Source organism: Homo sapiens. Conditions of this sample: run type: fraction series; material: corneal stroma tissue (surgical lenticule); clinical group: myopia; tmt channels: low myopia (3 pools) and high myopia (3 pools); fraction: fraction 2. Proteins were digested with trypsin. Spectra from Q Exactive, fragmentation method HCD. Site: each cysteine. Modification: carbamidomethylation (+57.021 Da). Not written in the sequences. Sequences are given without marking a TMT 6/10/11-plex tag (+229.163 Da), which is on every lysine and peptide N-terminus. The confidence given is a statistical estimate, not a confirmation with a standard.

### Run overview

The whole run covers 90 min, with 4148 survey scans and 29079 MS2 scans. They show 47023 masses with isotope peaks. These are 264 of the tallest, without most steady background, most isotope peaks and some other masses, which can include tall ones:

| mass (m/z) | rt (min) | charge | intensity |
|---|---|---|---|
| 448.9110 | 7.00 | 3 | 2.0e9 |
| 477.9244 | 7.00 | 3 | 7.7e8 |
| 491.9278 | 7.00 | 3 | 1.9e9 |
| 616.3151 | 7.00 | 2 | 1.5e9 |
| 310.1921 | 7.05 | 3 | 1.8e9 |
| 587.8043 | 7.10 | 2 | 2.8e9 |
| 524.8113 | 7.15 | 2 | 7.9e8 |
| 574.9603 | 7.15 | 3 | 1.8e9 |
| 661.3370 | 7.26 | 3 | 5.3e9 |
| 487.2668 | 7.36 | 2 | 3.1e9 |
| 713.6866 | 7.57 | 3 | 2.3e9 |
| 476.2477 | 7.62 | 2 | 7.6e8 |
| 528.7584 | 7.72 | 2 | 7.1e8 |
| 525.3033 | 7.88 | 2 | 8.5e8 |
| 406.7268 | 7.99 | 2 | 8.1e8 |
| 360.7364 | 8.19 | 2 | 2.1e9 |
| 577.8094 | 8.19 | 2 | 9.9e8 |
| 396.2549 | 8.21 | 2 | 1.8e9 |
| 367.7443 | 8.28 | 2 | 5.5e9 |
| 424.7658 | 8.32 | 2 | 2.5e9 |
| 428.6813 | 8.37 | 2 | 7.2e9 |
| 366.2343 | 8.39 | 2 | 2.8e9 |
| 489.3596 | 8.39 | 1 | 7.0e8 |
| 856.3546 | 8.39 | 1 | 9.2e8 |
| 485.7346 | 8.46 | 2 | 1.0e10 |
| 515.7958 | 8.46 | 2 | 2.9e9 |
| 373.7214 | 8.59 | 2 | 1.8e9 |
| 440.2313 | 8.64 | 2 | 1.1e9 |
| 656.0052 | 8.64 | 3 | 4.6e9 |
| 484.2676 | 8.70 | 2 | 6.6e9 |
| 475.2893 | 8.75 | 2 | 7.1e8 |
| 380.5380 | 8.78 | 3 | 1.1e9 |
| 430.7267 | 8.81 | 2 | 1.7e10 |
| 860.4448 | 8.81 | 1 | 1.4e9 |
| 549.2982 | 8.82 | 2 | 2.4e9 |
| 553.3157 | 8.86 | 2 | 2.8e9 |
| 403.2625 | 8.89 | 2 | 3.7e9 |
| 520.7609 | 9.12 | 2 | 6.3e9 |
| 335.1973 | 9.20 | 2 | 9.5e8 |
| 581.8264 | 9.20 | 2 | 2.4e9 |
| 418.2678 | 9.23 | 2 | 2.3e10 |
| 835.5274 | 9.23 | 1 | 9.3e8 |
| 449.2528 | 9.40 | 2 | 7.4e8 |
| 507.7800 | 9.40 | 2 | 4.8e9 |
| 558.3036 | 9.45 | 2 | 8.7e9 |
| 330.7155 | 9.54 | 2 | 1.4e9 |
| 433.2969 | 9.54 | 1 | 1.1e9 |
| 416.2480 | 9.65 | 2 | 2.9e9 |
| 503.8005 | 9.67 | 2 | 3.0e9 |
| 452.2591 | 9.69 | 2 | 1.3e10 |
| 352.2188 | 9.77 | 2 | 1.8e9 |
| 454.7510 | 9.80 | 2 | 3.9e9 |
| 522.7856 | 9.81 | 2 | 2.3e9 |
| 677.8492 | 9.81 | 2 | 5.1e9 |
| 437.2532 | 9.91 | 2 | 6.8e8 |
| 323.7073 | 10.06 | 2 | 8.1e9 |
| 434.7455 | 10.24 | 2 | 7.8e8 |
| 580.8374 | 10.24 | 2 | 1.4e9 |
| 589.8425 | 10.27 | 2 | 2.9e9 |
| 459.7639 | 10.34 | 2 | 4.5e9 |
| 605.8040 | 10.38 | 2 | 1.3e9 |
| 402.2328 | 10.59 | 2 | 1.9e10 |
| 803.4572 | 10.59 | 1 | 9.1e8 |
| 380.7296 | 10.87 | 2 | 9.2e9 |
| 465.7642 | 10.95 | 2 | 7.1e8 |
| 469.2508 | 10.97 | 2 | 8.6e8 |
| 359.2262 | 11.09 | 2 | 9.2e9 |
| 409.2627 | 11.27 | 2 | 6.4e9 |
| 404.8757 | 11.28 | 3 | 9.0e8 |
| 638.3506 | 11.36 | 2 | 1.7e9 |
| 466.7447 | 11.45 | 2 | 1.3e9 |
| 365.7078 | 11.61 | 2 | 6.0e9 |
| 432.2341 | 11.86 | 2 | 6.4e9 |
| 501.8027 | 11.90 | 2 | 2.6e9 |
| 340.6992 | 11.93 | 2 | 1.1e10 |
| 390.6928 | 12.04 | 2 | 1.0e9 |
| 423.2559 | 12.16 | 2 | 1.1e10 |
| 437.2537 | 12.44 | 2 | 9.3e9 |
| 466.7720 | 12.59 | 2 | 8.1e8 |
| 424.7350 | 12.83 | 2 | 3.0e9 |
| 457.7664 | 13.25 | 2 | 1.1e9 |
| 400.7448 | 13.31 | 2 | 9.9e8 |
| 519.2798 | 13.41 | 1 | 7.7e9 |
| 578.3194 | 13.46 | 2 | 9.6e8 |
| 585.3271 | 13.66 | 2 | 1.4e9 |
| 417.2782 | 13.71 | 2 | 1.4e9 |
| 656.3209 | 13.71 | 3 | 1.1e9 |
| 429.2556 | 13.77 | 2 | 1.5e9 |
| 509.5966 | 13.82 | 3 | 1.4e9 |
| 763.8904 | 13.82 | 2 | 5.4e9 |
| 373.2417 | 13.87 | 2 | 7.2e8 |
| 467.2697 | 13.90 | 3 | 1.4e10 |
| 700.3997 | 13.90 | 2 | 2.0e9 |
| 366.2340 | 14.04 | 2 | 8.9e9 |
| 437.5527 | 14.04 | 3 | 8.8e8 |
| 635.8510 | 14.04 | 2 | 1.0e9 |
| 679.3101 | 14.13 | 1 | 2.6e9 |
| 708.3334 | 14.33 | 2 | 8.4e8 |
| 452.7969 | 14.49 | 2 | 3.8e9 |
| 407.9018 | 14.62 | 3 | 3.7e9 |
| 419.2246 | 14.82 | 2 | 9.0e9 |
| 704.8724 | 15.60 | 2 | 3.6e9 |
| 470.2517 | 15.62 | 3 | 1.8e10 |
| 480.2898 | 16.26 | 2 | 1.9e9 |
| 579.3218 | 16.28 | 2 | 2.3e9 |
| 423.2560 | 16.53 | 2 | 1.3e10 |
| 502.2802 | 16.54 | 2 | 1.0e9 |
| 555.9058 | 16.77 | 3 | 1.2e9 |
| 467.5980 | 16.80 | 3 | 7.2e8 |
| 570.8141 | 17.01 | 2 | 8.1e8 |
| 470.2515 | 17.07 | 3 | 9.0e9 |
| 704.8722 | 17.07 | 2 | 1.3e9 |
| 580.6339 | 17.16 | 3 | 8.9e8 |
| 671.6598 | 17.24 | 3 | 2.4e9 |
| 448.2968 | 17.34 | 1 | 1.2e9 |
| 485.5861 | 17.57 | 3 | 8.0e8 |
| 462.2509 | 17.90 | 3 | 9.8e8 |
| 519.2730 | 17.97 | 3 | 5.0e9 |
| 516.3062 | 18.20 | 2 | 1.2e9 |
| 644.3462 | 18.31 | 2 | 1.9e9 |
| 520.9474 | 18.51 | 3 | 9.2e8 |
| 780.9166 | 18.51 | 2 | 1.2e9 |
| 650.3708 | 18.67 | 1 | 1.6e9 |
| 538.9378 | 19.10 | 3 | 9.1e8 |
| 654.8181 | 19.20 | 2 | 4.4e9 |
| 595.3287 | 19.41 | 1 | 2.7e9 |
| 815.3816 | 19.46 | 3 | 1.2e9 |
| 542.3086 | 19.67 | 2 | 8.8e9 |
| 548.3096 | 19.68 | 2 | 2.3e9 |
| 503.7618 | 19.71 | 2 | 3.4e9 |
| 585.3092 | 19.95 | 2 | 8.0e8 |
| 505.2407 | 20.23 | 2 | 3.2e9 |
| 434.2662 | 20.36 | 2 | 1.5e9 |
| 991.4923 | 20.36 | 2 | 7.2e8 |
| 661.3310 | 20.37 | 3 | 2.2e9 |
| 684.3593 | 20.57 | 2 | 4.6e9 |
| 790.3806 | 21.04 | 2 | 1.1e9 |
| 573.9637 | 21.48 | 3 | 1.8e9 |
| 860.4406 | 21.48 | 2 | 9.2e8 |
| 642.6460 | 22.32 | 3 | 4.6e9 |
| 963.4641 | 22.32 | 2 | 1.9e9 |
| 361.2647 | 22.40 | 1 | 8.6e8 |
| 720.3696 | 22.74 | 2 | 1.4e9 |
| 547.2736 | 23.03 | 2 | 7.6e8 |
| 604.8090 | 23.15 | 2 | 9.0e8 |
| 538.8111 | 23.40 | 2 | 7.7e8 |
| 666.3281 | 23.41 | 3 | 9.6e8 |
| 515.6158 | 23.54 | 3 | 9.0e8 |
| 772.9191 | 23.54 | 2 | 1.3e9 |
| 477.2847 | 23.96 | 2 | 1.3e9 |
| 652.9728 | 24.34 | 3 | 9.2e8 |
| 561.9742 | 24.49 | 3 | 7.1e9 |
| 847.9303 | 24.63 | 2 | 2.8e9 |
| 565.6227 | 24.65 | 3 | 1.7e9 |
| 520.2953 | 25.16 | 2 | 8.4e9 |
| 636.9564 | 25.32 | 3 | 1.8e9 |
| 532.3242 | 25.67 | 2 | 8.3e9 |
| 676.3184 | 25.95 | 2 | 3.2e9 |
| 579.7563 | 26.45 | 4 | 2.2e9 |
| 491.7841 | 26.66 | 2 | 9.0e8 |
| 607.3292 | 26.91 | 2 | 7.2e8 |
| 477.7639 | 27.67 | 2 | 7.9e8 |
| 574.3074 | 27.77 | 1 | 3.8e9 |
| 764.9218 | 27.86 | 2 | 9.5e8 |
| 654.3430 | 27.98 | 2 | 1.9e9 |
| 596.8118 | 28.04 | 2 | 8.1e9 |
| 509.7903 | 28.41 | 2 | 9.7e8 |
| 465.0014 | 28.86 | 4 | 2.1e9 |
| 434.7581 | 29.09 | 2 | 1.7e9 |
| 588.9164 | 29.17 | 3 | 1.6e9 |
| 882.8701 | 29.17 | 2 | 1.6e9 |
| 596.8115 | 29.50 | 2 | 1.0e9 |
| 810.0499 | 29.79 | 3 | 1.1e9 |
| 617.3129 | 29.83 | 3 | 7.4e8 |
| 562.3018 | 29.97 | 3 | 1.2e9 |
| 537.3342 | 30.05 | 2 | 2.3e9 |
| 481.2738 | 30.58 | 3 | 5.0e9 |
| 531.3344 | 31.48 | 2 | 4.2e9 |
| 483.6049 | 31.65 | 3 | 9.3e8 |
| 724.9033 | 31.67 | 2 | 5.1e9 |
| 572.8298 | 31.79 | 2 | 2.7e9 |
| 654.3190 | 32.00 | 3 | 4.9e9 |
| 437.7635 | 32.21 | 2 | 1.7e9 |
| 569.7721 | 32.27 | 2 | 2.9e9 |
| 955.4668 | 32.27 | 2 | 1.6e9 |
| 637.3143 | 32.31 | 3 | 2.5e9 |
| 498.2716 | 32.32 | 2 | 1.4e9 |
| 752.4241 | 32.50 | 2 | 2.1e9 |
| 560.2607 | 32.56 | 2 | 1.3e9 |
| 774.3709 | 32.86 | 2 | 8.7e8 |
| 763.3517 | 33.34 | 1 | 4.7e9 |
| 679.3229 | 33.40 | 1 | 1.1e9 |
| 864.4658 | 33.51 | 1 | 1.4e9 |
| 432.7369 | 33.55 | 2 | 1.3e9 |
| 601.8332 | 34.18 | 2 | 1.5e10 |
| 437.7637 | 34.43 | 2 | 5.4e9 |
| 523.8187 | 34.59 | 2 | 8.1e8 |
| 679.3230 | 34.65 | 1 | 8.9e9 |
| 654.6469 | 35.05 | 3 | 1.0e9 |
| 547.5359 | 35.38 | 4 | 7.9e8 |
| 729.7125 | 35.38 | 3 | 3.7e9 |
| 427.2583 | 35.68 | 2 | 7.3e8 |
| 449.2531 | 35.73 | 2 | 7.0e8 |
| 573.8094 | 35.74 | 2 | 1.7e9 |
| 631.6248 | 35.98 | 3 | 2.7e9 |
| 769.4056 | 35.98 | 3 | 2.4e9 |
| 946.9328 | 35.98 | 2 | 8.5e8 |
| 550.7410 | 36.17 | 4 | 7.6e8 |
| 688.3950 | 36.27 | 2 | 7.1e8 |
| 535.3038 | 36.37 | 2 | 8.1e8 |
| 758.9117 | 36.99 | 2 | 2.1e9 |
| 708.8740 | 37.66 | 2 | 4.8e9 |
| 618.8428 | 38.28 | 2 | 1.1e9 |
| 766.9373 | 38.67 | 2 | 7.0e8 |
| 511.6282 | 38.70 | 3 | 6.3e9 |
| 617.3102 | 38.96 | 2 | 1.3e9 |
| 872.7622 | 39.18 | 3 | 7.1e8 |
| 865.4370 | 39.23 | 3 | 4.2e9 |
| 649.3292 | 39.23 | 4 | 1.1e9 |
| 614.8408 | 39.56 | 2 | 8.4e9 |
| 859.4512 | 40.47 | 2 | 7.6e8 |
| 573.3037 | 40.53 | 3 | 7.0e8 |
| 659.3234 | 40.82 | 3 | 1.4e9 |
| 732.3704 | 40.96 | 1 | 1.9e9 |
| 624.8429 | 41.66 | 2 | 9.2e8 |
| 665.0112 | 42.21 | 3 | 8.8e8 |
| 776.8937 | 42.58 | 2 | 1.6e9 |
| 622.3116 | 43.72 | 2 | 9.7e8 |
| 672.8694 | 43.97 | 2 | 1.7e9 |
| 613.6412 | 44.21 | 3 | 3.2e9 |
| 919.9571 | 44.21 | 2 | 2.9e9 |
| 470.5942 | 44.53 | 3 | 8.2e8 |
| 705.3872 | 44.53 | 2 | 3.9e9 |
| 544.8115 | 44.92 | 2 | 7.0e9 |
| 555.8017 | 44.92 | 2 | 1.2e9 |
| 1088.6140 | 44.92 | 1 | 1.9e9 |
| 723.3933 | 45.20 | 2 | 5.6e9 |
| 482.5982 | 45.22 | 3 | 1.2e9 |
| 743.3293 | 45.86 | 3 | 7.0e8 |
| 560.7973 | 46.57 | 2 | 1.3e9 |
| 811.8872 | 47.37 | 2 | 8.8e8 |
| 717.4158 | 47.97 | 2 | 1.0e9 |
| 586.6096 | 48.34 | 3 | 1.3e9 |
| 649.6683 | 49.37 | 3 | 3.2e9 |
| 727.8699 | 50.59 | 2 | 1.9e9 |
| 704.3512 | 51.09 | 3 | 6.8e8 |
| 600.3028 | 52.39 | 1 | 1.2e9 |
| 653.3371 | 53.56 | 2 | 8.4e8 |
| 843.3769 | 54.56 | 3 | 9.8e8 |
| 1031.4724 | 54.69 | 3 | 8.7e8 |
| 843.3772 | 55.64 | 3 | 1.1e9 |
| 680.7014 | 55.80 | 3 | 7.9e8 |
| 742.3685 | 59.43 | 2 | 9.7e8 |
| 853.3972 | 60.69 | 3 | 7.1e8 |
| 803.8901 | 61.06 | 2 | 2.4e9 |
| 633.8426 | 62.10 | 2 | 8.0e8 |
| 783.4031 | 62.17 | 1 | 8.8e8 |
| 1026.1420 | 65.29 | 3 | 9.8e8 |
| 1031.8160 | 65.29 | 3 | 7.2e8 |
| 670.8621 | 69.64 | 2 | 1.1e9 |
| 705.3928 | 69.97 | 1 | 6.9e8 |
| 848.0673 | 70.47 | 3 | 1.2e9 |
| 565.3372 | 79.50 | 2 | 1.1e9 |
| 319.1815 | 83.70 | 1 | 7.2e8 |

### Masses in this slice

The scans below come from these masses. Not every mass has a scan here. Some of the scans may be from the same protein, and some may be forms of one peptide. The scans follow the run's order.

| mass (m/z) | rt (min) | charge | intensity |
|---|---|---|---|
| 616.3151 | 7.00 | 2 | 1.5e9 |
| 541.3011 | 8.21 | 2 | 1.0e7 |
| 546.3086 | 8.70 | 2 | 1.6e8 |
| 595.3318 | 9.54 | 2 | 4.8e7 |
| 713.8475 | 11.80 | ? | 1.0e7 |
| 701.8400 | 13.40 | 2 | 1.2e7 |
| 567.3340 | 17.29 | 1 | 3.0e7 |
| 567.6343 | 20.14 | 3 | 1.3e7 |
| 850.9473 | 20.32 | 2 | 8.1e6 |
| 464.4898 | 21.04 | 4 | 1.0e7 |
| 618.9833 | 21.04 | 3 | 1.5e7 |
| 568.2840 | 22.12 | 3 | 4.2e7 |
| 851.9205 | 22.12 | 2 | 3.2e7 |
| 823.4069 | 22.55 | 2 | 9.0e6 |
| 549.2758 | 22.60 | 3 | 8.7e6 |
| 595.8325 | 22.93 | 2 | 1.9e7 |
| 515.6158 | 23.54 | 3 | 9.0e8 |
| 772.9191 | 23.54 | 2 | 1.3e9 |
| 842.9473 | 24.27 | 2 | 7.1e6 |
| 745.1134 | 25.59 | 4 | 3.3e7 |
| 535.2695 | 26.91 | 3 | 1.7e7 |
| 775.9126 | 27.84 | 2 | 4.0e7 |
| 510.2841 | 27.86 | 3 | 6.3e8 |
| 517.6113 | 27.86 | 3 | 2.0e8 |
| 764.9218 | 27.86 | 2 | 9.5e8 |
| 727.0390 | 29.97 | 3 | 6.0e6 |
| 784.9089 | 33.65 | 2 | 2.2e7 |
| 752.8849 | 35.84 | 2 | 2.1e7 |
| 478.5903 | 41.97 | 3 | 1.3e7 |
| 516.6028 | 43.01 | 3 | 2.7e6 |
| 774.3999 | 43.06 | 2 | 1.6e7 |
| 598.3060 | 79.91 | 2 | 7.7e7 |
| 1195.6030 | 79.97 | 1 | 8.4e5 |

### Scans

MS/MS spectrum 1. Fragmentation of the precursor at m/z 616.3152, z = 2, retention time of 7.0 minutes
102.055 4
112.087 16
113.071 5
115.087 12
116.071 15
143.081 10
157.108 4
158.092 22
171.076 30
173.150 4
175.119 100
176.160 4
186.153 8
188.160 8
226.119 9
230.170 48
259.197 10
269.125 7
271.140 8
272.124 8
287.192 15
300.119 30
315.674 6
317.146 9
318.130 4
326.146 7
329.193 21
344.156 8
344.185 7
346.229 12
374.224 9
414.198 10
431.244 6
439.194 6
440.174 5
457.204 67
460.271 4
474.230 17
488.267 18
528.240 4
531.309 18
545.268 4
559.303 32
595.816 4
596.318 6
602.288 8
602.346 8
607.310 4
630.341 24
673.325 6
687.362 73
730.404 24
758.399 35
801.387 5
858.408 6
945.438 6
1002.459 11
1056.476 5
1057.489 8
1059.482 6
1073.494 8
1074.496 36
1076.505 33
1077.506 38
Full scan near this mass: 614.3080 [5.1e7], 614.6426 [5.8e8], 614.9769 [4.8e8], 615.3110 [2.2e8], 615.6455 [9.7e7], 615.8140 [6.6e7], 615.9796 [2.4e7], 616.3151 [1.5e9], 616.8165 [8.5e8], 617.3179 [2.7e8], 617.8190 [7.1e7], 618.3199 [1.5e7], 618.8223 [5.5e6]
Peptide: GSGGAAGAP[Oxidation]GER 0.75 or anything else 0.25
Source protein: Collagen alpha-3(VI) chain (COL6A3, P12111), if the peptide is right
Peak identities: E immonium (102.055), R-NH3 immonium (112.087), internal AA-CO (115.087), internal AA (143.081), y1-H2O (157.108), y1-NH3 (158.092), internal P[Oxidation]G (171.076), y1 (175.119), intact tag (230.170), a1 (259.197), internal AAGA (271.140), b1 (287.192), internal P[Oxidation]GE (300.119), y3-NH3 (344.156), a2 (346.229), b2 (374.224), b3 (431.244), y4-NH3 (457.204), a4 (460.271), y4 (474.230), b4 (488.267), y5-NH3 (528.240), a5 (531.309), y5 (545.268), b5 (559.303), y6 (602.288), a6 (602.346), precursor-H2O++ (607.310), b6 (630.341), y7 (673.325), b7 (687.362), a8 (730.404), b8 (758.399), y9 (801.387), y10 (858.408), y11 (945.438)

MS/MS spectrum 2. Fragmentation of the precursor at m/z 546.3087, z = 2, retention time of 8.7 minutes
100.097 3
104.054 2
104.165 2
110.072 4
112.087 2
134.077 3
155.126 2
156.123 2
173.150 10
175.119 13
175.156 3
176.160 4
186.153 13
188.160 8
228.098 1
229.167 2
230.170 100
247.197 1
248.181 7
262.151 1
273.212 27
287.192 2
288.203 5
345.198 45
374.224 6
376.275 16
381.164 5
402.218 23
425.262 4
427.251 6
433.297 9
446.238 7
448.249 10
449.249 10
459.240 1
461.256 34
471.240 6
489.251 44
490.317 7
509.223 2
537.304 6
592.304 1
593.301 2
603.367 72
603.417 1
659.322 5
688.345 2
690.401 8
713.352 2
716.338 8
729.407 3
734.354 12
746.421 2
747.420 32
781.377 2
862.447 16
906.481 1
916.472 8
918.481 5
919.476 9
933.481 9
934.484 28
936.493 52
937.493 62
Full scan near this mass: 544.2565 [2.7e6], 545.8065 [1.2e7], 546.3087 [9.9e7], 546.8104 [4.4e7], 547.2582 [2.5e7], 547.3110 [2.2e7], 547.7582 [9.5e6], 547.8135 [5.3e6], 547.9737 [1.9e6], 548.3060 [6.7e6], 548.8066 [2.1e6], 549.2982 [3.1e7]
Peptide: DGSP[Oxidation]GGK 0.90
Source protein: Collagen alpha-1(III) chain (COL3A1, P02461)
Peak identities: internal P[Oxidation]GG (228.098), intact tag (230.170), b1 (345.198), a2 (374.224), y1 (376.275), b2 (402.218), y2 (433.297), a3 (461.256), b3-H2O (471.240), b3 (489.251), y3 (490.317), precursor-H2O++ (537.304), y4 (603.367), b5 (659.322), a6 (688.345), y5 (690.401), b6 (716.338), y6-H2O (729.407), y6 (747.420)

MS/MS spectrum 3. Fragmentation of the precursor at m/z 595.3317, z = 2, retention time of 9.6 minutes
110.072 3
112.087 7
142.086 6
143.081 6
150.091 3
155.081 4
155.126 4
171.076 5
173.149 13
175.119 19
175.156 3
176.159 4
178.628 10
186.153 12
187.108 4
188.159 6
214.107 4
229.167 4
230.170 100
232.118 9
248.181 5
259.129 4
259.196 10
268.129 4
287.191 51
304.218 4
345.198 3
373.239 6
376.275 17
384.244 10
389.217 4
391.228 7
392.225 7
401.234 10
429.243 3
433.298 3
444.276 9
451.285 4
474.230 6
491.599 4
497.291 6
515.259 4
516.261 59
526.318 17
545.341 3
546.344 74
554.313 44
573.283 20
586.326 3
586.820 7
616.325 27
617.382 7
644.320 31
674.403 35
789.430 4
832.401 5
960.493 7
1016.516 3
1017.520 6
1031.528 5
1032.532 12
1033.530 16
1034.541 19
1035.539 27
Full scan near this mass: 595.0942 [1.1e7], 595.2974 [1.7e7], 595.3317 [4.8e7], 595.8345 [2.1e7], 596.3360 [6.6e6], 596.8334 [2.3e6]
Peptide: GNDGAP[Oxidation]GK 0.90
Source protein: Collagen alpha-1(III) chain (COL3A1, P02461)
Peak identities: internal P[Oxidation]G-CO (143.081), internal P[Oxidation]G (171.076), intact tag (230.170), a1 (259.196), b1 (287.191), a2 (373.239), y1 (376.275), b2 (401.234), y2 (433.298), b3 (516.261), y3 (546.344), b4 (573.283), precursor-H2O++ (586.326), precursor-NH3++ (586.820), a5 (616.325), y4 (617.382), b5 (644.320), y5 (674.403), y6 (789.430)

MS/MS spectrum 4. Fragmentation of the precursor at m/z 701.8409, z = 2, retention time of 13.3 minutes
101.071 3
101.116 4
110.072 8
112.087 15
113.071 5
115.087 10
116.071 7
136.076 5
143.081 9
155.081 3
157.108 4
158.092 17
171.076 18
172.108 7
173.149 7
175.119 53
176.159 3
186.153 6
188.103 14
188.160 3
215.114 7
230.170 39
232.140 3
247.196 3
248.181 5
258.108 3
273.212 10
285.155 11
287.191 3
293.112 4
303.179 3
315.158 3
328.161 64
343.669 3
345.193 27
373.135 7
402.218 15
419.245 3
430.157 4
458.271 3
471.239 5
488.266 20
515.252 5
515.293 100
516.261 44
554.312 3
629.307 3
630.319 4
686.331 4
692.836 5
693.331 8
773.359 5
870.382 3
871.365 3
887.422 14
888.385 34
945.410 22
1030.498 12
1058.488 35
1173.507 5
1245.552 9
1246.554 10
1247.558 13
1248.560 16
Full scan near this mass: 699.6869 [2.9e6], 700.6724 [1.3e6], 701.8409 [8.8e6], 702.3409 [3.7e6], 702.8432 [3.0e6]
Peptide: DGNP[Oxidation]GSDGLP[Oxidation]GR 0.75 or anything else 0.25
Source protein: Collagen alpha-1(III) chain (COL3A1, P02461), if the peptide is right
Peak identities: R-NH3 immonium (112.087), internal P[Oxidation]G-CO (143.081), y1-H2O (157.108), y1-NH3 (158.092), internal P[Oxidation]G (171.076), y1 (175.119), y2-NH3 (215.114), intact tag (230.170), y2 (232.140), internal P[Oxidation]GS (258.108), y3-NH3 (328.161), b1 (345.193), internal P[Oxidation]GSD (373.135), b2 (402.218), internal P[Oxidation]GSDG (430.157), y4 (458.271), a3 (488.266), y5 (515.293), b3 (516.261), b4 (629.307), y6 (630.319), b5 (686.331), precursor-H2O++ (692.836), precursor-NH3++ (693.331), b6 (773.359), b7-H2O (870.382), b7-NH3 (871.365), y9 (887.422), b7 (888.385), b8 (945.410), a9 (1030.498), b9 (1058.488)

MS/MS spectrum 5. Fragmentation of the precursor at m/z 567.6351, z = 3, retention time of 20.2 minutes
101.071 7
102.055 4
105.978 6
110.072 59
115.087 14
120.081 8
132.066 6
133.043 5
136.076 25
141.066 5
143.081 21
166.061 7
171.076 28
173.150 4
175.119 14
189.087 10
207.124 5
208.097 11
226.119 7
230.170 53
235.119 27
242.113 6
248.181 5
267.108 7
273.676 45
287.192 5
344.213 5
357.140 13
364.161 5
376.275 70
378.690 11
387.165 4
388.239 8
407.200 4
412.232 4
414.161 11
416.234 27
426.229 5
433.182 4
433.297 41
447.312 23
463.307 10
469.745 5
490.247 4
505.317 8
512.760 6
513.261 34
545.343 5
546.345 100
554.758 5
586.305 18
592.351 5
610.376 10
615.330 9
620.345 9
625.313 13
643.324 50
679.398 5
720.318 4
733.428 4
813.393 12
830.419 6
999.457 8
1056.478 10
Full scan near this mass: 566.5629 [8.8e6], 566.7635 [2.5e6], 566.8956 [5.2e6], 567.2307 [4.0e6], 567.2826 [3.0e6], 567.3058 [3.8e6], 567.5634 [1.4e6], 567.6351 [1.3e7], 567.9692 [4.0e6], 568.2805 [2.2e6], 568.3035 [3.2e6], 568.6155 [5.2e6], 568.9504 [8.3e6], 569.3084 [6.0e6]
Peptide: GEP[Oxidation]GGP[Oxidation]GADGVP[Oxidation]GK 0.75 or anything else 0.25
Source protein: Collagen alpha-1(III) chain (COL3A1, P02461), if the peptide is right
Peak identities: E immonium (102.055), internal P[Oxidation]G-CO (143.081), internal P[Oxidation]G (171.076), intact tag (230.170), internal P[Oxidation]GA (242.113), y3++ (273.676), b1 (287.192), internal EP[Oxidation]GG (357.140), y1 (376.275), a2 (388.239), internal P[Oxidation]GADG (414.161), b2 (416.234), y2 (433.297), y3 (546.345), b4 (586.305), a5 (615.330), b5-H2O (625.313), b5 (643.324), b7 (813.393), b9 (999.457), b10 (1056.478)

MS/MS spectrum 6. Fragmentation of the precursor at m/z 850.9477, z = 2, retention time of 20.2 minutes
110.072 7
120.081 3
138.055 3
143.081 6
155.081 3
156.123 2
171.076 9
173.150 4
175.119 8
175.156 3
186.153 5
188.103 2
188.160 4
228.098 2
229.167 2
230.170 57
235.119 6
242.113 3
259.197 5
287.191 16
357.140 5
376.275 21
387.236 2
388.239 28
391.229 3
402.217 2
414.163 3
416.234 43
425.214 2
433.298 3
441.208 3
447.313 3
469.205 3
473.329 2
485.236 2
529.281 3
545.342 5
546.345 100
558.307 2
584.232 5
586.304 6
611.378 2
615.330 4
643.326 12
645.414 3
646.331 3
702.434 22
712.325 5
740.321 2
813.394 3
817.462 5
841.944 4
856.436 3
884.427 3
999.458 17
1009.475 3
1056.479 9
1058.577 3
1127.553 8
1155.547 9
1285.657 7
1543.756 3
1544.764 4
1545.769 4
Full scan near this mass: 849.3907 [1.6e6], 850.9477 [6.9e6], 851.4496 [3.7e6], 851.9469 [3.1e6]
Peptide: GEP[Oxidation]GGP[Oxidation]GADGVP[Oxidation]GK 0.75 or anything else 0.25
Source protein: Collagen alpha-1(III) chain (COL3A1, P02461), if the peptide is right
Peak identities: internal P[Oxidation]G-CO (143.081), internal P[Oxidation]G (171.076), internal P[Oxidation]GG (228.098), intact tag (230.170), internal P[Oxidation]GA (242.113), a1 (259.197), b1 (287.191), internal EP[Oxidation]GG (357.140), y1 (376.275), a2 (388.239), internal P[Oxidation]GADG (414.163), b2 (416.234), y2 (433.298), internal P[Oxidation]GGP[Oxidation]GA (469.205), b3 (529.281), y3 (546.345), a4 (558.307), b4 (586.304), a5 (615.330), b5 (643.326), y4 (645.414), y5 (702.434), b7 (813.394), y6 (817.462), precursor-H2O++ (841.944), a8 (856.436), b8 (884.427), b9 (999.458), b10 (1056.479), y9 (1058.577), a11 (1127.553), b11 (1155.547), y12 (1285.657)

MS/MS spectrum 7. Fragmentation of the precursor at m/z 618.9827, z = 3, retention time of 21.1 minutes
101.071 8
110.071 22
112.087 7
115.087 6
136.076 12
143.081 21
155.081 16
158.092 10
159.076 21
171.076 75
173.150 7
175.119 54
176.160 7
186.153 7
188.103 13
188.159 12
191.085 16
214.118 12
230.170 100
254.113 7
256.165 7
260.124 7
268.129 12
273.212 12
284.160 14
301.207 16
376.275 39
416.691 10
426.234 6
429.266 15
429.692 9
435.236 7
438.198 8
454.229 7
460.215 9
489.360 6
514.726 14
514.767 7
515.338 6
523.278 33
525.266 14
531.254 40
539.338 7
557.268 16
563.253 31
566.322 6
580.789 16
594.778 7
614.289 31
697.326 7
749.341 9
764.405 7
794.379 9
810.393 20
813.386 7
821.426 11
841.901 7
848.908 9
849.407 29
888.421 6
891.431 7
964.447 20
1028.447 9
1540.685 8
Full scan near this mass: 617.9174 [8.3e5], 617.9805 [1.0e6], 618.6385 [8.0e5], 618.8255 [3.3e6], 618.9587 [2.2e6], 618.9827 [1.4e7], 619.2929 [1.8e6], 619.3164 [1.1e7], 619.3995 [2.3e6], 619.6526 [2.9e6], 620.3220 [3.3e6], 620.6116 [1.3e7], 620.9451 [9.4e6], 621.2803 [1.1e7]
Peptide: AQHEDQVEQYK with a sodium ion in place of a proton (+21.982 Da) (unlocalised) 0.90
Source protein: Prelamin-A/C (LMNA, P02545)
Peak identities: Q immonium (101.071), H immonium (110.071), Y immonium (136.076), intact tag (230.170), a1 (273.212), b1 (301.207), y1 (376.275), b2 (429.266), y6-NH3++ (514.767), y6++ (523.278), y2 (539.338), b3 (566.322), y7++ (580.789), b8++ (594.778), b5 (810.393)

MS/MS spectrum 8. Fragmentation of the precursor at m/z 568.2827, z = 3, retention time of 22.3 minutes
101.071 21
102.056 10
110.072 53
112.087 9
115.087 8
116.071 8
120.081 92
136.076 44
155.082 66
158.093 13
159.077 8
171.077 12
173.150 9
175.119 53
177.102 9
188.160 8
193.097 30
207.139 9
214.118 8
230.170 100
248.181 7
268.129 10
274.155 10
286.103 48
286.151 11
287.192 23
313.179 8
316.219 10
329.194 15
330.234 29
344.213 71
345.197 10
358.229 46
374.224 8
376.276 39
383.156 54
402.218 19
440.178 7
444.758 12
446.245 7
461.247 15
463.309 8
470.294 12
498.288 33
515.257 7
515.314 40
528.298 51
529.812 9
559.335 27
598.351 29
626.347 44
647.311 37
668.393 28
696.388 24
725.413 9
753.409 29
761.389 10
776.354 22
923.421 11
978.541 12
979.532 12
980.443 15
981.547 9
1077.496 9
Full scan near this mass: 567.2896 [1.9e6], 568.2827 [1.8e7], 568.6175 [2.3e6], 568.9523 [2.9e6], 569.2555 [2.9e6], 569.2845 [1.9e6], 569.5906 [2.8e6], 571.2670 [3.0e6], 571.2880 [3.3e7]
Peptide: GGPGQPGFEGEQGTR 0.99
Source protein: Collagen alpha-3(VI) chain (COL6A3, P12111)
Peak identities: Q immonium (101.071), E immonium (102.056), R-NH3 immonium (112.087), F immonium (120.081), y1-NH3 (158.093), y1 (175.119), intact tag (230.170), b1 (287.192), a2 (316.219), b2 (344.213), y4 (461.247), a4 (470.294), b4 (498.288), a5 (598.351), b5 (626.347), y6 (647.311), y7 (776.354), y8 (923.421), y9 (980.443), y10 (1077.496)

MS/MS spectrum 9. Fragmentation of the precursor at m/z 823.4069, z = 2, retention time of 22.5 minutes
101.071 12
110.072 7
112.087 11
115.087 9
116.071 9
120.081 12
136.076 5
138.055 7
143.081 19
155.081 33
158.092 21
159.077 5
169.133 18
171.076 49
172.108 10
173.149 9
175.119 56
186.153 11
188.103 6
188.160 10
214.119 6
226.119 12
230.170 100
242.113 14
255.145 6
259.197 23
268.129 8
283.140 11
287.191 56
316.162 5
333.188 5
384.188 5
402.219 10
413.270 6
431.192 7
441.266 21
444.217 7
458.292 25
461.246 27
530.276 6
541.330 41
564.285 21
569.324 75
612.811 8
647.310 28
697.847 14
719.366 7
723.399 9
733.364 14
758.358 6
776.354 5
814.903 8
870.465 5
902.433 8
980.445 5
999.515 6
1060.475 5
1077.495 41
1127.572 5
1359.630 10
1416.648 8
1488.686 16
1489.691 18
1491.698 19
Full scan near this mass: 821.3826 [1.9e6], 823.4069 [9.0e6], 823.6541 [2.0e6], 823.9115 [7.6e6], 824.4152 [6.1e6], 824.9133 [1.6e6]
Against scan 8, this peptide measures about 57.03 Da lighter. Recurring here: that scan's b1, y1, y4, y6, y7, y9 and y10. Shifted by that mass: that scan's b4 to 441.266 (b3 here), b5 to 569.324 (b4 here).
Peptide: GPGQPGFEGEQGTR 0.99
Source protein: Collagen alpha-3(VI) chain (COL6A3, P12111)
Peak identities: Q immonium (101.071), R-NH3 immonium (112.087), F immonium (120.081), internal PG (155.081), y1-NH3 (158.092), internal GT (159.077), y1 (175.119), internal QP (226.119), intact tag (230.170), a1 (259.197), internal PGQ (283.140), b1 (287.191), y3-NH3 (316.162), y3 (333.188), a3 (413.270), internal PGFE (431.192), b3 (441.266), y4-NH3 (444.217), y4 (461.246), a4 (541.330), b4 (569.324), y6 (647.310), b6 (723.399), y7 (776.354), precursor-NH3++ (814.903), b7 (870.465), y9 (980.445), b8 (999.515), y10-NH3 (1060.475), y10 (1077.495), y13 (1359.630)

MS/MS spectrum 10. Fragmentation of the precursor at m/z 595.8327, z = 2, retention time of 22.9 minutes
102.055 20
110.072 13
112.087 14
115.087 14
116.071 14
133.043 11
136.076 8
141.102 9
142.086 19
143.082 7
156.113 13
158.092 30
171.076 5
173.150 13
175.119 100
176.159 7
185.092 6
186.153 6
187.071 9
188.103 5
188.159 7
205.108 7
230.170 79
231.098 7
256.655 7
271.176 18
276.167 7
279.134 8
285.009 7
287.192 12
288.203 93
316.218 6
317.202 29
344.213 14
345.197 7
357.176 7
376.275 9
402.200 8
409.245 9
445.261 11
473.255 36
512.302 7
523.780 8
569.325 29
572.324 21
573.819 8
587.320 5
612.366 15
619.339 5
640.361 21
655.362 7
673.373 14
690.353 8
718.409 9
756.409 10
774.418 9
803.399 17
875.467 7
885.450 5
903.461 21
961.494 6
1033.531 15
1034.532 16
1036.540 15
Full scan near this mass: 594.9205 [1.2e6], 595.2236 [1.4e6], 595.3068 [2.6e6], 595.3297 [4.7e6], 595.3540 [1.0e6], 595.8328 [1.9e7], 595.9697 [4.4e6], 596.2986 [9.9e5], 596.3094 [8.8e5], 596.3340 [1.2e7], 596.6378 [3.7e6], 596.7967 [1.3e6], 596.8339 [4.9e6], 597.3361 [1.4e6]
Peptide: NEVTTEIR 0.99
Source protein: Collagen alpha-3(VI) chain (COL6A3, P12111)
Peak identities: E immonium (102.055), R-NH3 immonium (112.087), y1-NH3 (158.092), y1 (175.119), intact tag (230.170), internal TE (231.098), y2-NH3 (271.176), y2 (288.203), a1 (316.218), b1 (344.213), a2 (445.261), b2 (473.255), b3 (572.324), precursor-NH3++ (587.320), y5 (619.339), b4-H2O (655.362), b4 (673.373), y6 (718.409), b5-H2O (756.409), b5 (774.418), a6 (875.467), b6-H2O (885.450), b6 (903.461)

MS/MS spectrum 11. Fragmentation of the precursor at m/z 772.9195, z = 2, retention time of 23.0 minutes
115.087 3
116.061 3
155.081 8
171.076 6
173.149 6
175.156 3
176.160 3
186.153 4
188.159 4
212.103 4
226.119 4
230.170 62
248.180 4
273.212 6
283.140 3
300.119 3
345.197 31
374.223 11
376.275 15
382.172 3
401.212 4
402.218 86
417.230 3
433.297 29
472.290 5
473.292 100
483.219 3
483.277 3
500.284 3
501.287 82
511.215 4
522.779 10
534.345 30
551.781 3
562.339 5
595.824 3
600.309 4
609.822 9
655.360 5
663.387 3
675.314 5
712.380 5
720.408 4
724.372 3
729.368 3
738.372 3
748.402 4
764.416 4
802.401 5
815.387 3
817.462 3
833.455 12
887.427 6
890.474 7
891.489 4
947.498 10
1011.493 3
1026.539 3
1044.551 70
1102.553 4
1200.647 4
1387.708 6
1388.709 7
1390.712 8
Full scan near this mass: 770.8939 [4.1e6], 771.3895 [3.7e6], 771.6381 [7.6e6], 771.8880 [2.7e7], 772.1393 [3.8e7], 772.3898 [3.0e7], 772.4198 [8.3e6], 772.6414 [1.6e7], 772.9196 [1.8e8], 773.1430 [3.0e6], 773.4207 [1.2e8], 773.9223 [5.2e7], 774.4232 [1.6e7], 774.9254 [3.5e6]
Peptide: DGVPGGP[Oxidation]GETGK 0.90
Source protein: Collagen alpha-3(VI) chain (COL6A3, P12111)
Peak identities: internal PG (155.081), internal GP[Oxidation] (171.076), internal PGG (212.103), intact tag (230.170), internal P[Oxidation]GE (300.119), b1 (345.197), a2 (374.223), y1 (376.275), internal PGGP[Oxidation]G (382.172), b2 (402.218), y6++ (417.230), y2 (433.297), a3 (473.292), b3-H2O (483.277), b3 (501.287), internal PGGP[Oxidation]GE (511.215), y9++ (522.779), y3 (534.345), b5 (655.360), y4 (663.387), b6 (712.380), y5 (720.408), y6 (833.455), y7 (890.474), y8 (947.498), b9 (1011.493), y9-H2O (1026.539), y9 (1044.551), y11 (1200.647)

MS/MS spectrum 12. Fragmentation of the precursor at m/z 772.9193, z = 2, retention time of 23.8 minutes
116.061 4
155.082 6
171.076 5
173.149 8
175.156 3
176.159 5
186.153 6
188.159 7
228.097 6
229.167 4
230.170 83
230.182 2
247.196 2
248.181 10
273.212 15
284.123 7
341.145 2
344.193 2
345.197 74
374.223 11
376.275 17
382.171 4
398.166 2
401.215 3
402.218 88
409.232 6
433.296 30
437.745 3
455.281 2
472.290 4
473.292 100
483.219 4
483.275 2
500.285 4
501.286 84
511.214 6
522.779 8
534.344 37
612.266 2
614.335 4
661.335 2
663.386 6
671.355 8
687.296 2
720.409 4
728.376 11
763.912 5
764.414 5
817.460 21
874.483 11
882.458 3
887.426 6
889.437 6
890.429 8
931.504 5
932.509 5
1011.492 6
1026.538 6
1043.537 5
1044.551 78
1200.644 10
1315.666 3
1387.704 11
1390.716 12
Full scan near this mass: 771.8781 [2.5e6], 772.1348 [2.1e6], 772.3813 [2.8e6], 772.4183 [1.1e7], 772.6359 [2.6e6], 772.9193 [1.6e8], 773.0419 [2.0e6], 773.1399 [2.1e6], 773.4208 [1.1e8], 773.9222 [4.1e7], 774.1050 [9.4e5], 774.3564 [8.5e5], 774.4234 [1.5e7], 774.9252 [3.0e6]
Same precursor as scan 11. A modification may sit on another residue here, which would move the fragments between the two sites. The peaks in common include scan 11's y1, y2, y3, y4, y5, y9, y9++ and y11.
Peptide: DGVP[Oxidation]GGPGETGK 0.90
Source protein: Collagen alpha-3(VI) chain (COL6A3, P12111)
Peak identities: internal GP (155.082), internal P[Oxidation]G (171.076), internal P[Oxidation]GG (228.097), intact tag (230.170), internal PGE (284.123), internal GPGE (341.145), b1 (345.197), a2 (374.223), y1 (376.275), internal P[Oxidation]GGPG (382.171), b2 (402.218), y6++ (409.232), y2 (433.296), y7++ (437.745), a3 (473.292), b3-H2O (483.275), b3 (501.286), internal P[Oxidation]GGPGE (511.214), y9++ (522.779), y3 (534.344), b4 (614.335), y4 (663.386), b5 (671.355), y5 (720.409), b6 (728.376), precursor-H2O++ (763.912), precursor-H2O++ iso1 (764.414), y6 (817.460), y7 (874.483), b8 (882.458), y8 (931.504), y8 iso1 (932.509), b9 (1011.492), y9-H2O (1026.538), y9 (1044.551), y11 (1200.644)

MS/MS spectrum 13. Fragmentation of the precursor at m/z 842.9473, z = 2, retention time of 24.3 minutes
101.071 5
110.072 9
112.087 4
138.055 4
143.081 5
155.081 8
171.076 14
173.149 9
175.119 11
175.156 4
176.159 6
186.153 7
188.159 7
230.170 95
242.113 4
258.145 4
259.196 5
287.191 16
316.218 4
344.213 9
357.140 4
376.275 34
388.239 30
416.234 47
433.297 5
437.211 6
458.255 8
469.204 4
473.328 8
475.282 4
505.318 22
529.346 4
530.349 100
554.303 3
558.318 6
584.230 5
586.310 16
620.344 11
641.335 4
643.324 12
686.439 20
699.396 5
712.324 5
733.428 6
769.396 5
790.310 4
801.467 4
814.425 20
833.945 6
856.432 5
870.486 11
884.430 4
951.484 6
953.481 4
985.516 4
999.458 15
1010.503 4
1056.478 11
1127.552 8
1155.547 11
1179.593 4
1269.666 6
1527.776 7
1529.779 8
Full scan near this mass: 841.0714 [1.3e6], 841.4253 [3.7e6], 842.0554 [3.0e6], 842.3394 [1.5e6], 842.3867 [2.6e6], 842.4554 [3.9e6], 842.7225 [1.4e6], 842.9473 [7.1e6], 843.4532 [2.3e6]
Peptide: GEP[Oxidation]GGP[Oxidation]GADGVPGK 0.75 or anything else 0.25
Source protein: Collagen alpha-1(III) chain (COL3A1, P02461), if the peptide is right
Peak identities: internal P[Oxidation]G-CO (143.081), internal PG (155.081), internal P[Oxidation]G (171.076), intact tag (230.170), internal P[Oxidation]GA (242.113), a1 (259.196), b1 (287.191), internal EP[Oxidation]GG (357.140), y1 (376.275), a2 (388.239), b2 (416.234), y2 (433.297), internal P[Oxidation]GGP[Oxidation]GA (469.204), y3 (530.349), b5 (643.324), y5 (686.439), y6 (801.467), precursor-H2O++ (833.945), a8 (856.432), b8 (884.430), b9 (999.458), b10 (1056.478), a11 (1127.552), b11 (1155.547), y12 (1269.666)

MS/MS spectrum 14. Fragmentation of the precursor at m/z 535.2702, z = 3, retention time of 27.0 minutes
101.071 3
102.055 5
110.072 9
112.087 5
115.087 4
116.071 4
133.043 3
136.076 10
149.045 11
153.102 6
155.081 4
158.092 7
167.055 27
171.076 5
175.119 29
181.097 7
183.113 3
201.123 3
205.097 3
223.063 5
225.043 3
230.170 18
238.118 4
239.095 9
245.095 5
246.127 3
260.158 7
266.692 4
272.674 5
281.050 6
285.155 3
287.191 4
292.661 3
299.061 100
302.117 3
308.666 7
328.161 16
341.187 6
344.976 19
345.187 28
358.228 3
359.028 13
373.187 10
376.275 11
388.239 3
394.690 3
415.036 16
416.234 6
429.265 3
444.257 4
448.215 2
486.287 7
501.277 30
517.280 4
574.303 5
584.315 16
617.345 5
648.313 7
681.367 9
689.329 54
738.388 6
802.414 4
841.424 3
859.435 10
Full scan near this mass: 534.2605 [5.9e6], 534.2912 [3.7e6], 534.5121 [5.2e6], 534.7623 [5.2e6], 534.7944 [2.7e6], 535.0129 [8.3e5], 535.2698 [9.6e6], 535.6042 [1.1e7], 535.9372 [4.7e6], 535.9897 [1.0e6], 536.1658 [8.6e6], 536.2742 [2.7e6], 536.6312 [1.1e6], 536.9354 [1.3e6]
Peptide: GETGDLGPM[Oxidation]GVP[Oxidation]GR 0.70 or anything else 0.30
Source protein: Collagen alpha-3(VI) chain (COL6A3, P12111), if the peptide is right
Peak identities: E immonium (102.055), R-NH3 immonium (112.087), y1-NH3 (158.092), y1 (175.119), intact tag (230.170), b1 (287.191), internal GPM[Oxidation] (302.117), y3-NH3 (328.161), y7-CH4SO++ (341.187), y3 (345.187), y7++ (373.187), a2 (388.239), b2 (416.234), y4 (444.257), y5 (501.277), b3 (517.280), b4 (574.303), y6-CH4SO (584.315), y6 (648.313), y7-CH4SO (681.367), b5 (689.329), y8-CH4SO (738.388), b6 (802.414), b7-H2O (841.424), b7 (859.435)

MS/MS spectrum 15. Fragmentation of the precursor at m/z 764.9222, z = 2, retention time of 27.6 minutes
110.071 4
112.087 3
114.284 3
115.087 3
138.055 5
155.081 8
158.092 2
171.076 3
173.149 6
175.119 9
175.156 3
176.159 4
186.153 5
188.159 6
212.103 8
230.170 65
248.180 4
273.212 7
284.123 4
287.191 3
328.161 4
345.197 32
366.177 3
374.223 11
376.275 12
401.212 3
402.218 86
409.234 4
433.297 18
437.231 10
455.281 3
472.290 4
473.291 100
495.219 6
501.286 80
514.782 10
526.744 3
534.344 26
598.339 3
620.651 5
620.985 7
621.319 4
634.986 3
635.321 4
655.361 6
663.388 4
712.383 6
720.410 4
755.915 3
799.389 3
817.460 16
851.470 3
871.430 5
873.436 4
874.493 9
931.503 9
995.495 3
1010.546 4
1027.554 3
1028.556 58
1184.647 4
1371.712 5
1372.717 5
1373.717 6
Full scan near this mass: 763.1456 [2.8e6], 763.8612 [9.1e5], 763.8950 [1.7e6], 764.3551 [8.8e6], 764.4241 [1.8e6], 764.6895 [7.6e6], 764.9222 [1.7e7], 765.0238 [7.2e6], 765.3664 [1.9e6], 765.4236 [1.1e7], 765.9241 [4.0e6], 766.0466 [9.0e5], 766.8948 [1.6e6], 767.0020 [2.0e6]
Compared with scan 12, the neutral mass is about 15.99 Da lighter. Recurring here: that scan's y1, y2, y3, y4, y5, y6, y6++ and y8. Moved by the same mass: scan 12's b4 to 598.339, b5 to 655.361, b6 to 712.383, b9 to 995.495, y9 to 1028.556.
Peptide: DGVPGGPGETGK 0.99
Source protein: Collagen alpha-3(VI) chain (COL6A3, P12111)
Peak identities: internal PG (155.081), internal PGG (212.103), intact tag (230.170), internal PGE (284.123), b1 (345.197), internal PGGPG (366.177), a2 (374.223), y1 (376.275), b2 (402.218), y6++ (409.234), y2 (433.297), a3 (473.291), internal PGGPGE (495.219), b3 (501.286), y9++ (514.782), y3 (534.344), b4 (598.339), b5 (655.361), y4 (663.388), b6 (712.383), y5 (720.410), precursor-H2O++ (755.915), y6 (817.460), y8 (931.503), b9 (995.495), y9-H2O (1010.546), y9 (1028.556), y11 (1184.647)

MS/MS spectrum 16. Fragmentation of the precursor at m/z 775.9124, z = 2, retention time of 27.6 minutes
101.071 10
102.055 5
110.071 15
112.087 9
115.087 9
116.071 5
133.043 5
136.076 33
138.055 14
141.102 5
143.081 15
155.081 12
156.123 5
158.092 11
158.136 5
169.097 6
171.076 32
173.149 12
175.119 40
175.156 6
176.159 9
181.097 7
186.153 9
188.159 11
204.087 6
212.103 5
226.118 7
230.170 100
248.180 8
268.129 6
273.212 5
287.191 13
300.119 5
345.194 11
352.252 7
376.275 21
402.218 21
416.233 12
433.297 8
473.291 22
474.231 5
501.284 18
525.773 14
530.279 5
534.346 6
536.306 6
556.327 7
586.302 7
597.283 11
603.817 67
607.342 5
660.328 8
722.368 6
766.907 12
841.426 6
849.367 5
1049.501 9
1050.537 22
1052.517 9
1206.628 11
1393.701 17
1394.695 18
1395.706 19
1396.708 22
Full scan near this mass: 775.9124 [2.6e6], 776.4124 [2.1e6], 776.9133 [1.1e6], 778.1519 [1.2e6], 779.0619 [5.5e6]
Against scan 15, the neutral mass is about 21.98 Da heavier. Shared peaks include that scan's b1, b2, b3, y1, y2 and y3. Moved by the same mass, divided by the ion's charge: that scan's y9 to 1050.537, y9++ to 525.773, y11 to 1206.628.
Peptide: DGVPGGPGETGK plus a sodium ion in place of a proton (+21.982 Da), site not determined 0.90
Source protein: Collagen alpha-3(VI) chain (COL6A3, P12111)
Peak identities: internal PGG (212.103), intact tag (230.170), b1 (345.194), y1 (376.275), b2 (402.218), y2 (433.297), a3 (473.291), b3 (501.284), y9++ (525.773), y3 (534.346), y11++ (603.817), precursor-H2O++ (766.907), y9 (1050.537), y11 (1206.628)

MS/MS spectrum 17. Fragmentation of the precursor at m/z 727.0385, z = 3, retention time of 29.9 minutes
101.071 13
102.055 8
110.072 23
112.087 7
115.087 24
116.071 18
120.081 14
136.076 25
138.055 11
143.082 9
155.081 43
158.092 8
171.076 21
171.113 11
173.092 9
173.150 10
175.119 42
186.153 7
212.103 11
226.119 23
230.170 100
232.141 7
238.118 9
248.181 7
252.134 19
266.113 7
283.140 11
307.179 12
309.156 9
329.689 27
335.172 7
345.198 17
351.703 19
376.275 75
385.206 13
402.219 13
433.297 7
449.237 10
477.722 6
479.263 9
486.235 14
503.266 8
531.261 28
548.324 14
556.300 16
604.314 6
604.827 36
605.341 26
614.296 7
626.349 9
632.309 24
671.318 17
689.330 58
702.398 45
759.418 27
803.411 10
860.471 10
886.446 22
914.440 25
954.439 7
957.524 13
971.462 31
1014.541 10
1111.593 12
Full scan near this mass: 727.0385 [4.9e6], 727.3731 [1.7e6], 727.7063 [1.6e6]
Peptide: N[Deamidated]GETGPQGPPGPTGPGGDK 0.99
Source protein: Collagen alpha-1(III) chain (COL3A1, P02461)
Peak identities: Q immonium (101.071), E immonium (102.055), internal GP (155.081), internal GPG (212.103), internal PQ (226.119), intact tag (230.170), internal GPP (252.134), internal GPQ (283.140), internal GPPG (309.156), b1 (345.198), y5++ (351.703), y1 (376.275), b2 (402.219), y8++ (479.263), a3 (503.266), b3 (531.261), y3 (548.324), y10++ (556.300), a4 (604.314), y11++ (604.827), y4 (605.341), b4-H2O (614.296), b4 (632.309), b5-H2O (671.318), b5 (689.330), y5 (702.398), y6 (759.418), y7 (860.471), a7 (886.446), b7 (914.440), b8-NH3 (954.439), y8 (957.524), b8 (971.462), y9 (1014.541), y10 (1111.593)

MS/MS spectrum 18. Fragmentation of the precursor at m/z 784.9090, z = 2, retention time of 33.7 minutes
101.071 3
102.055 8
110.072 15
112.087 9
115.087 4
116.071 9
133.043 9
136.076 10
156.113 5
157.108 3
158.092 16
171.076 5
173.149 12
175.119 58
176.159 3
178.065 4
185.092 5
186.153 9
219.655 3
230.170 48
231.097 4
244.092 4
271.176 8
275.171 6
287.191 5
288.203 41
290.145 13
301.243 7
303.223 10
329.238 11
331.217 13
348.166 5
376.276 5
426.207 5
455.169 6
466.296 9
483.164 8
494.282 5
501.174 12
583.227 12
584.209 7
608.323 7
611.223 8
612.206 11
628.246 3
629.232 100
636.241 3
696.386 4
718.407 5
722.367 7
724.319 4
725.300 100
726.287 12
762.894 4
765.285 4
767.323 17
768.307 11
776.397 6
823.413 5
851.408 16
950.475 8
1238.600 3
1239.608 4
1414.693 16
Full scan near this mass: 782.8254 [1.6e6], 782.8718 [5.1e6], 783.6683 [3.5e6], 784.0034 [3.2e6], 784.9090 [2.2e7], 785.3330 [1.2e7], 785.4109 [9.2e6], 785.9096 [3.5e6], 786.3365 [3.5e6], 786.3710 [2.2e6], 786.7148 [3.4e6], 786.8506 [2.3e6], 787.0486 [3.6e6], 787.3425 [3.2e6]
Relative to scan 10, this peptide measures about 378.15 Da heavier. Recurring here: that scan's y1, y2 and y6. Moved by the same mass: scan 10's b1 to 722.367 (b4 here), b2 to 851.408 (b5 here), b3 to 950.475 (b6 here).
Peptide: TYNNEVTTEIR 0.99
Source protein: Collagen alpha-3(VI) chain (COL6A3, P12111)
Peak identities: E immonium (102.055), R-NH3 immonium (112.087), Y immonium (136.076), y1-H2O (157.108), y1-NH3 (158.092), y1 (175.119), intact tag (230.170), y2-NH3 (271.176), y2 (288.203), a1 (303.223), b1 (331.217), b2 (494.282), b3 (608.323), y6 (718.407), b4 (722.367), precursor-NH3++ (776.397), a5 (823.413), b5 (851.408), b6 (950.475), y10 (1238.600), y10 iso1 (1239.608)

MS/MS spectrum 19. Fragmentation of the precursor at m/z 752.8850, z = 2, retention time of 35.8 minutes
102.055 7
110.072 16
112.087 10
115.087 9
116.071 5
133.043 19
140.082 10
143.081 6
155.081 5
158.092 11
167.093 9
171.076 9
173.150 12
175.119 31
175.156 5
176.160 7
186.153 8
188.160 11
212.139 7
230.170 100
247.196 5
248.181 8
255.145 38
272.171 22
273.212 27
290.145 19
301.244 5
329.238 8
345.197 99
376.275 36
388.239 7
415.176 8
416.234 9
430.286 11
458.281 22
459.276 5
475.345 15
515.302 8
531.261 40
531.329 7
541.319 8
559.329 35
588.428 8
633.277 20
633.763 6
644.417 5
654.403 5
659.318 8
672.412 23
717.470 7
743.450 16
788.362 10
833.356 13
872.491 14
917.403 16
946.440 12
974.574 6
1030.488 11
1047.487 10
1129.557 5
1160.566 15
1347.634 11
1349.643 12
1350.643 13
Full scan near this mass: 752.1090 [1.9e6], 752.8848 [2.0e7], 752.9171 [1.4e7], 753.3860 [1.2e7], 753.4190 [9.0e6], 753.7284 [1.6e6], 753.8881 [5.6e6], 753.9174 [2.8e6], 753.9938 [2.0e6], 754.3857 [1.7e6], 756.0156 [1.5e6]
Peptide: DLTIAESNCPR 0.99
Source protein: Collagen alpha-3(VI) chain (COL6A3, P12111)
Peak identities: E immonium (102.055), R-NH3 immonium (112.087), C(cam) immonium (133.043), y1-NH3 (158.092), y1 (175.119), intact tag (230.170), y2-NH3 (255.145), y2 (272.171), b1 (345.197), y3-NH3 (415.176), a2 (430.286), b2 (458.281), a3 (531.329), b3-H2O (541.319), b3 (559.329), y5 (633.277), a4 (644.417), b4-H2O (654.403), b4 (672.412), b5 (743.450), y7 (833.356), b6 (872.491), y8 (946.440), y9 (1047.487), y10 (1160.566)

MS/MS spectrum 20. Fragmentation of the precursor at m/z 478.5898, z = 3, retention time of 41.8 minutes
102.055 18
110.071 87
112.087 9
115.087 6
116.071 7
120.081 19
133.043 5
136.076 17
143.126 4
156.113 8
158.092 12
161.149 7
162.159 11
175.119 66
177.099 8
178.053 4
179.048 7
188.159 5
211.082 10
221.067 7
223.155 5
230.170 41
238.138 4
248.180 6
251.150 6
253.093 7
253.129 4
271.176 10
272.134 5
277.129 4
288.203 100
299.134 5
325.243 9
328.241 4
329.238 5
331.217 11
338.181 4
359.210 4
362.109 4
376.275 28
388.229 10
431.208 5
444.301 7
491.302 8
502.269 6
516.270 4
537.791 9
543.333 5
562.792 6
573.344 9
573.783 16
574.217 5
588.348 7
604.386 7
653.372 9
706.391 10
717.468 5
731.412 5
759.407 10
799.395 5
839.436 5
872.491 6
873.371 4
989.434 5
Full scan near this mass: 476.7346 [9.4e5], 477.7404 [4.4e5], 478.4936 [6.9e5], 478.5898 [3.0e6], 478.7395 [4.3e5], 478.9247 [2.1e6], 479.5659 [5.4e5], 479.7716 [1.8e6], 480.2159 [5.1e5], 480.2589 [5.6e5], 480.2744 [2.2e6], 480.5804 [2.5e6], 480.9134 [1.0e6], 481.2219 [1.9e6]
Peptide: unidentified

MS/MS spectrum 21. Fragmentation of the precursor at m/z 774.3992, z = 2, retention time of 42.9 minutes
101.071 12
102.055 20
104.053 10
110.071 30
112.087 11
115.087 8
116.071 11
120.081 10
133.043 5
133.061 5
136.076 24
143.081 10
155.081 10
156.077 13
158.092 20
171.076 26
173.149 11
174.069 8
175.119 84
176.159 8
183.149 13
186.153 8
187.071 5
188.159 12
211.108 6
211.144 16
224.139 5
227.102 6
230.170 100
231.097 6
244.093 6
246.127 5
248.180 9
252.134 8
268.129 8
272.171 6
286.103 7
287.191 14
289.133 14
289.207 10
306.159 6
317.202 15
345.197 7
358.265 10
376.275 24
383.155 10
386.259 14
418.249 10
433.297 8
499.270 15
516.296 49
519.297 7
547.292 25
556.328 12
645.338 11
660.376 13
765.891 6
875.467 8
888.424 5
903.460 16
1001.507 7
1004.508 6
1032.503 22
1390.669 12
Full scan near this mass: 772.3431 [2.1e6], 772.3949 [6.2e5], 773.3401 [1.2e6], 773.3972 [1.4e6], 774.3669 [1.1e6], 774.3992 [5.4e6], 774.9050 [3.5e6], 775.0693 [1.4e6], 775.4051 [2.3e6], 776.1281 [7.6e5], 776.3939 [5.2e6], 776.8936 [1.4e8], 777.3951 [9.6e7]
Peptide: STELNEEPLMR 0.99
Source protein: Collagen alpha-3(VI) chain (COL6A3, P12111)
Peak identities: E immonium (102.055), M immonium (104.053), R-NH3 immonium (112.087), y1-NH3 (158.092), y1 (175.119), intact tag (230.170), y2-NH3 (289.133), a1 (289.207), y2 (306.159), b1 (317.202), b2 (418.249), y4-NH3 (499.270), y4 (516.296), a3 (519.297), b3 (547.292), y5 (645.338), b4 (660.376), precursor-NH3++ (765.891), a6 (875.467), y7 (888.424), b6 (903.460), y8 (1001.507), a7 (1004.508), b7 (1032.503)

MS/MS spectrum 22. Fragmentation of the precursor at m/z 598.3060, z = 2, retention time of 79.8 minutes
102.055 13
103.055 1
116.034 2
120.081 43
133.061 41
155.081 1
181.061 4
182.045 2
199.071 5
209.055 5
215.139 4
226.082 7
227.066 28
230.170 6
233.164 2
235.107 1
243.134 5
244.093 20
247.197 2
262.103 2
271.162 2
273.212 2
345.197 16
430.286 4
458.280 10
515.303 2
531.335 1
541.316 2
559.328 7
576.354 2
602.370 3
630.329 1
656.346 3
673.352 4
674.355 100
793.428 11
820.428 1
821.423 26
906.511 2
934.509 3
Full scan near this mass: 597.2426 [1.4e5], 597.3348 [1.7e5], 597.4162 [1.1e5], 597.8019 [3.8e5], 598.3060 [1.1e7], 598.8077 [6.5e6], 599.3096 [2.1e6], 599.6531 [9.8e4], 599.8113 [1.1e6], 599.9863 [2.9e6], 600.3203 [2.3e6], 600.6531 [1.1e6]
Peptide: DLTDFLEN 0.99
Source protein: Collagen alpha-3(VI) chain (COL6A3, P12111)
Peak identities: E immonium (102.055), y1-NH3 (116.034), F immonium (120.081), y1 (133.061), internal LT (215.139), intact tag (230.170), internal LE (243.134), y2-H2O (244.093), y2 (262.103), b1 (345.197), a2 (430.286), b2 (458.280), a3 (531.335), b3-H2O (541.316), b3 (559.328), b4-H2O (656.346), b4 (674.355), a5 (793.428), b5 (821.423), a6 (906.511), b6 (934.509)

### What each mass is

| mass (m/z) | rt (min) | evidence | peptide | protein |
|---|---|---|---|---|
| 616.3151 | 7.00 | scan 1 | GSGGAAGAP[Oxidation]GER (uncertain) | COL6A3, if the peptide is right |
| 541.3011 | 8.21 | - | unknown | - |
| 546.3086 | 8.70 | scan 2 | DGSP[Oxidation]GGK | COL3A1 |
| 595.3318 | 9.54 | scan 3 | GNDGAP[Oxidation]GK | COL3A1 |
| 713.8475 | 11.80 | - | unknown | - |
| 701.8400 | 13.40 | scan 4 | DGNP[Oxidation]GSDGLP[Oxidation]GR (uncertain) | COL3A1, if the peptide is right |
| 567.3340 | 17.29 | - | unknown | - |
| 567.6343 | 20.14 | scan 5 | GEP[Oxidation]GGP[Oxidation]GADGVP[Oxidation]GK (uncertain) | COL3A1, if the peptide is right |
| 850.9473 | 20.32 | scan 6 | GEP[Oxidation]GGP[Oxidation]GADGVP[Oxidation]GK (uncertain) | COL3A1, if the peptide is right |
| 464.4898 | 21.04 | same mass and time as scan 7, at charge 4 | AQHEDQVEQYK with a sodium ion in place of a proton (+21.982 Da) (unlocalised) | LMNA |
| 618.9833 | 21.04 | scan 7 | AQHEDQVEQYK, carrying a sodium ion in place of a proton (+21.982 Da) at an undetermined site | LMNA |
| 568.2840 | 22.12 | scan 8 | GGPGQPGFEGEQGTR | COL6A3 |
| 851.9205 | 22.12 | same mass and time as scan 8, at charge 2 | GGPGQPGFEGEQGTR | COL6A3 |
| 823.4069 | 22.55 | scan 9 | GPGQPGFEGEQGTR | COL6A3 |
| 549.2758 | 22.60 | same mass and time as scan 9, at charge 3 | GPGQPGFEGEQGTR | COL6A3 |
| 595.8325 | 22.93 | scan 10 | NEVTTEIR | COL6A3 |
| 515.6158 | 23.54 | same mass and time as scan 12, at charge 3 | DGVP[Oxidation]GGPGETGK | COL6A3 |
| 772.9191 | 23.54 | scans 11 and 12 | DGVP[Oxidation]GGPGETGK | COL6A3 |
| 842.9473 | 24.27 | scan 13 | GEP[Oxidation]GGP[Oxidation]GADGVPGK (uncertain) | COL3A1, if the peptide is right |
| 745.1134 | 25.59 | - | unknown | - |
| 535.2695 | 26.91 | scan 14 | GETGDLGPM[Oxidation]GVP[Oxidation]GR (uncertain) | COL6A3, if the peptide is right |
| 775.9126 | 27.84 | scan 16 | DGVPGGPGETGK, carrying a sodium ion in place of a proton (+21.982 Da) at an undetermined site | COL6A3 |
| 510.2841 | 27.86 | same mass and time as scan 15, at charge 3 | DGVPGGPGETGK | COL6A3 |
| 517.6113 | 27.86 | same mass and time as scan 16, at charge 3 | DGVPGGPGETGK, carrying a sodium ion in place of a proton (+21.982 Da) at an undetermined site | COL6A3 |
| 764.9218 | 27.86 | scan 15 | DGVPGGPGETGK | COL6A3 |
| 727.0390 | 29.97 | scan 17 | N[Deamidated]GETGPQGPPGPTGPGGDK | COL3A1 |
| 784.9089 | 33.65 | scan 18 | TYNNEVTTEIR | COL6A3 |
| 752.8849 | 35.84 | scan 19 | DLTIAESNCPR | COL6A3 |
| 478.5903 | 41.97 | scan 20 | unknown | - |
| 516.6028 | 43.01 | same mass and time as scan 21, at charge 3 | STELNEEPLMR | COL6A3 |
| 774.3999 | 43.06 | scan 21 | STELNEEPLMR | COL6A3 |
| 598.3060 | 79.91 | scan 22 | DLTDFLEN | COL6A3 |
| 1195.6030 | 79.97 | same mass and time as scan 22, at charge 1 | DLTDFLEN | COL6A3 |

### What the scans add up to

- Scans 2, 3 and 17: 3 peptides of Collagen alpha-1(III) chain (COL3A1, P02461). These scans cover residues 585-592, 611-629 and 1025-1031 of its 1466 residues. Scans 4, 5, 6 and 13 may belong here too.
- Scans 8, 9, 10, 11, 12, 15, 16, 18, 19, 21 and 22: 8 peptides of Collagen alpha-3(VI) chain (COL6A3, P12111). These scans cover residues 2185-2196, 2213-2227, 2431-2441, 2449-2459, 2573-2580 and 2801-2811 of its 3177 residues. Scans 1 and 14 may belong here too.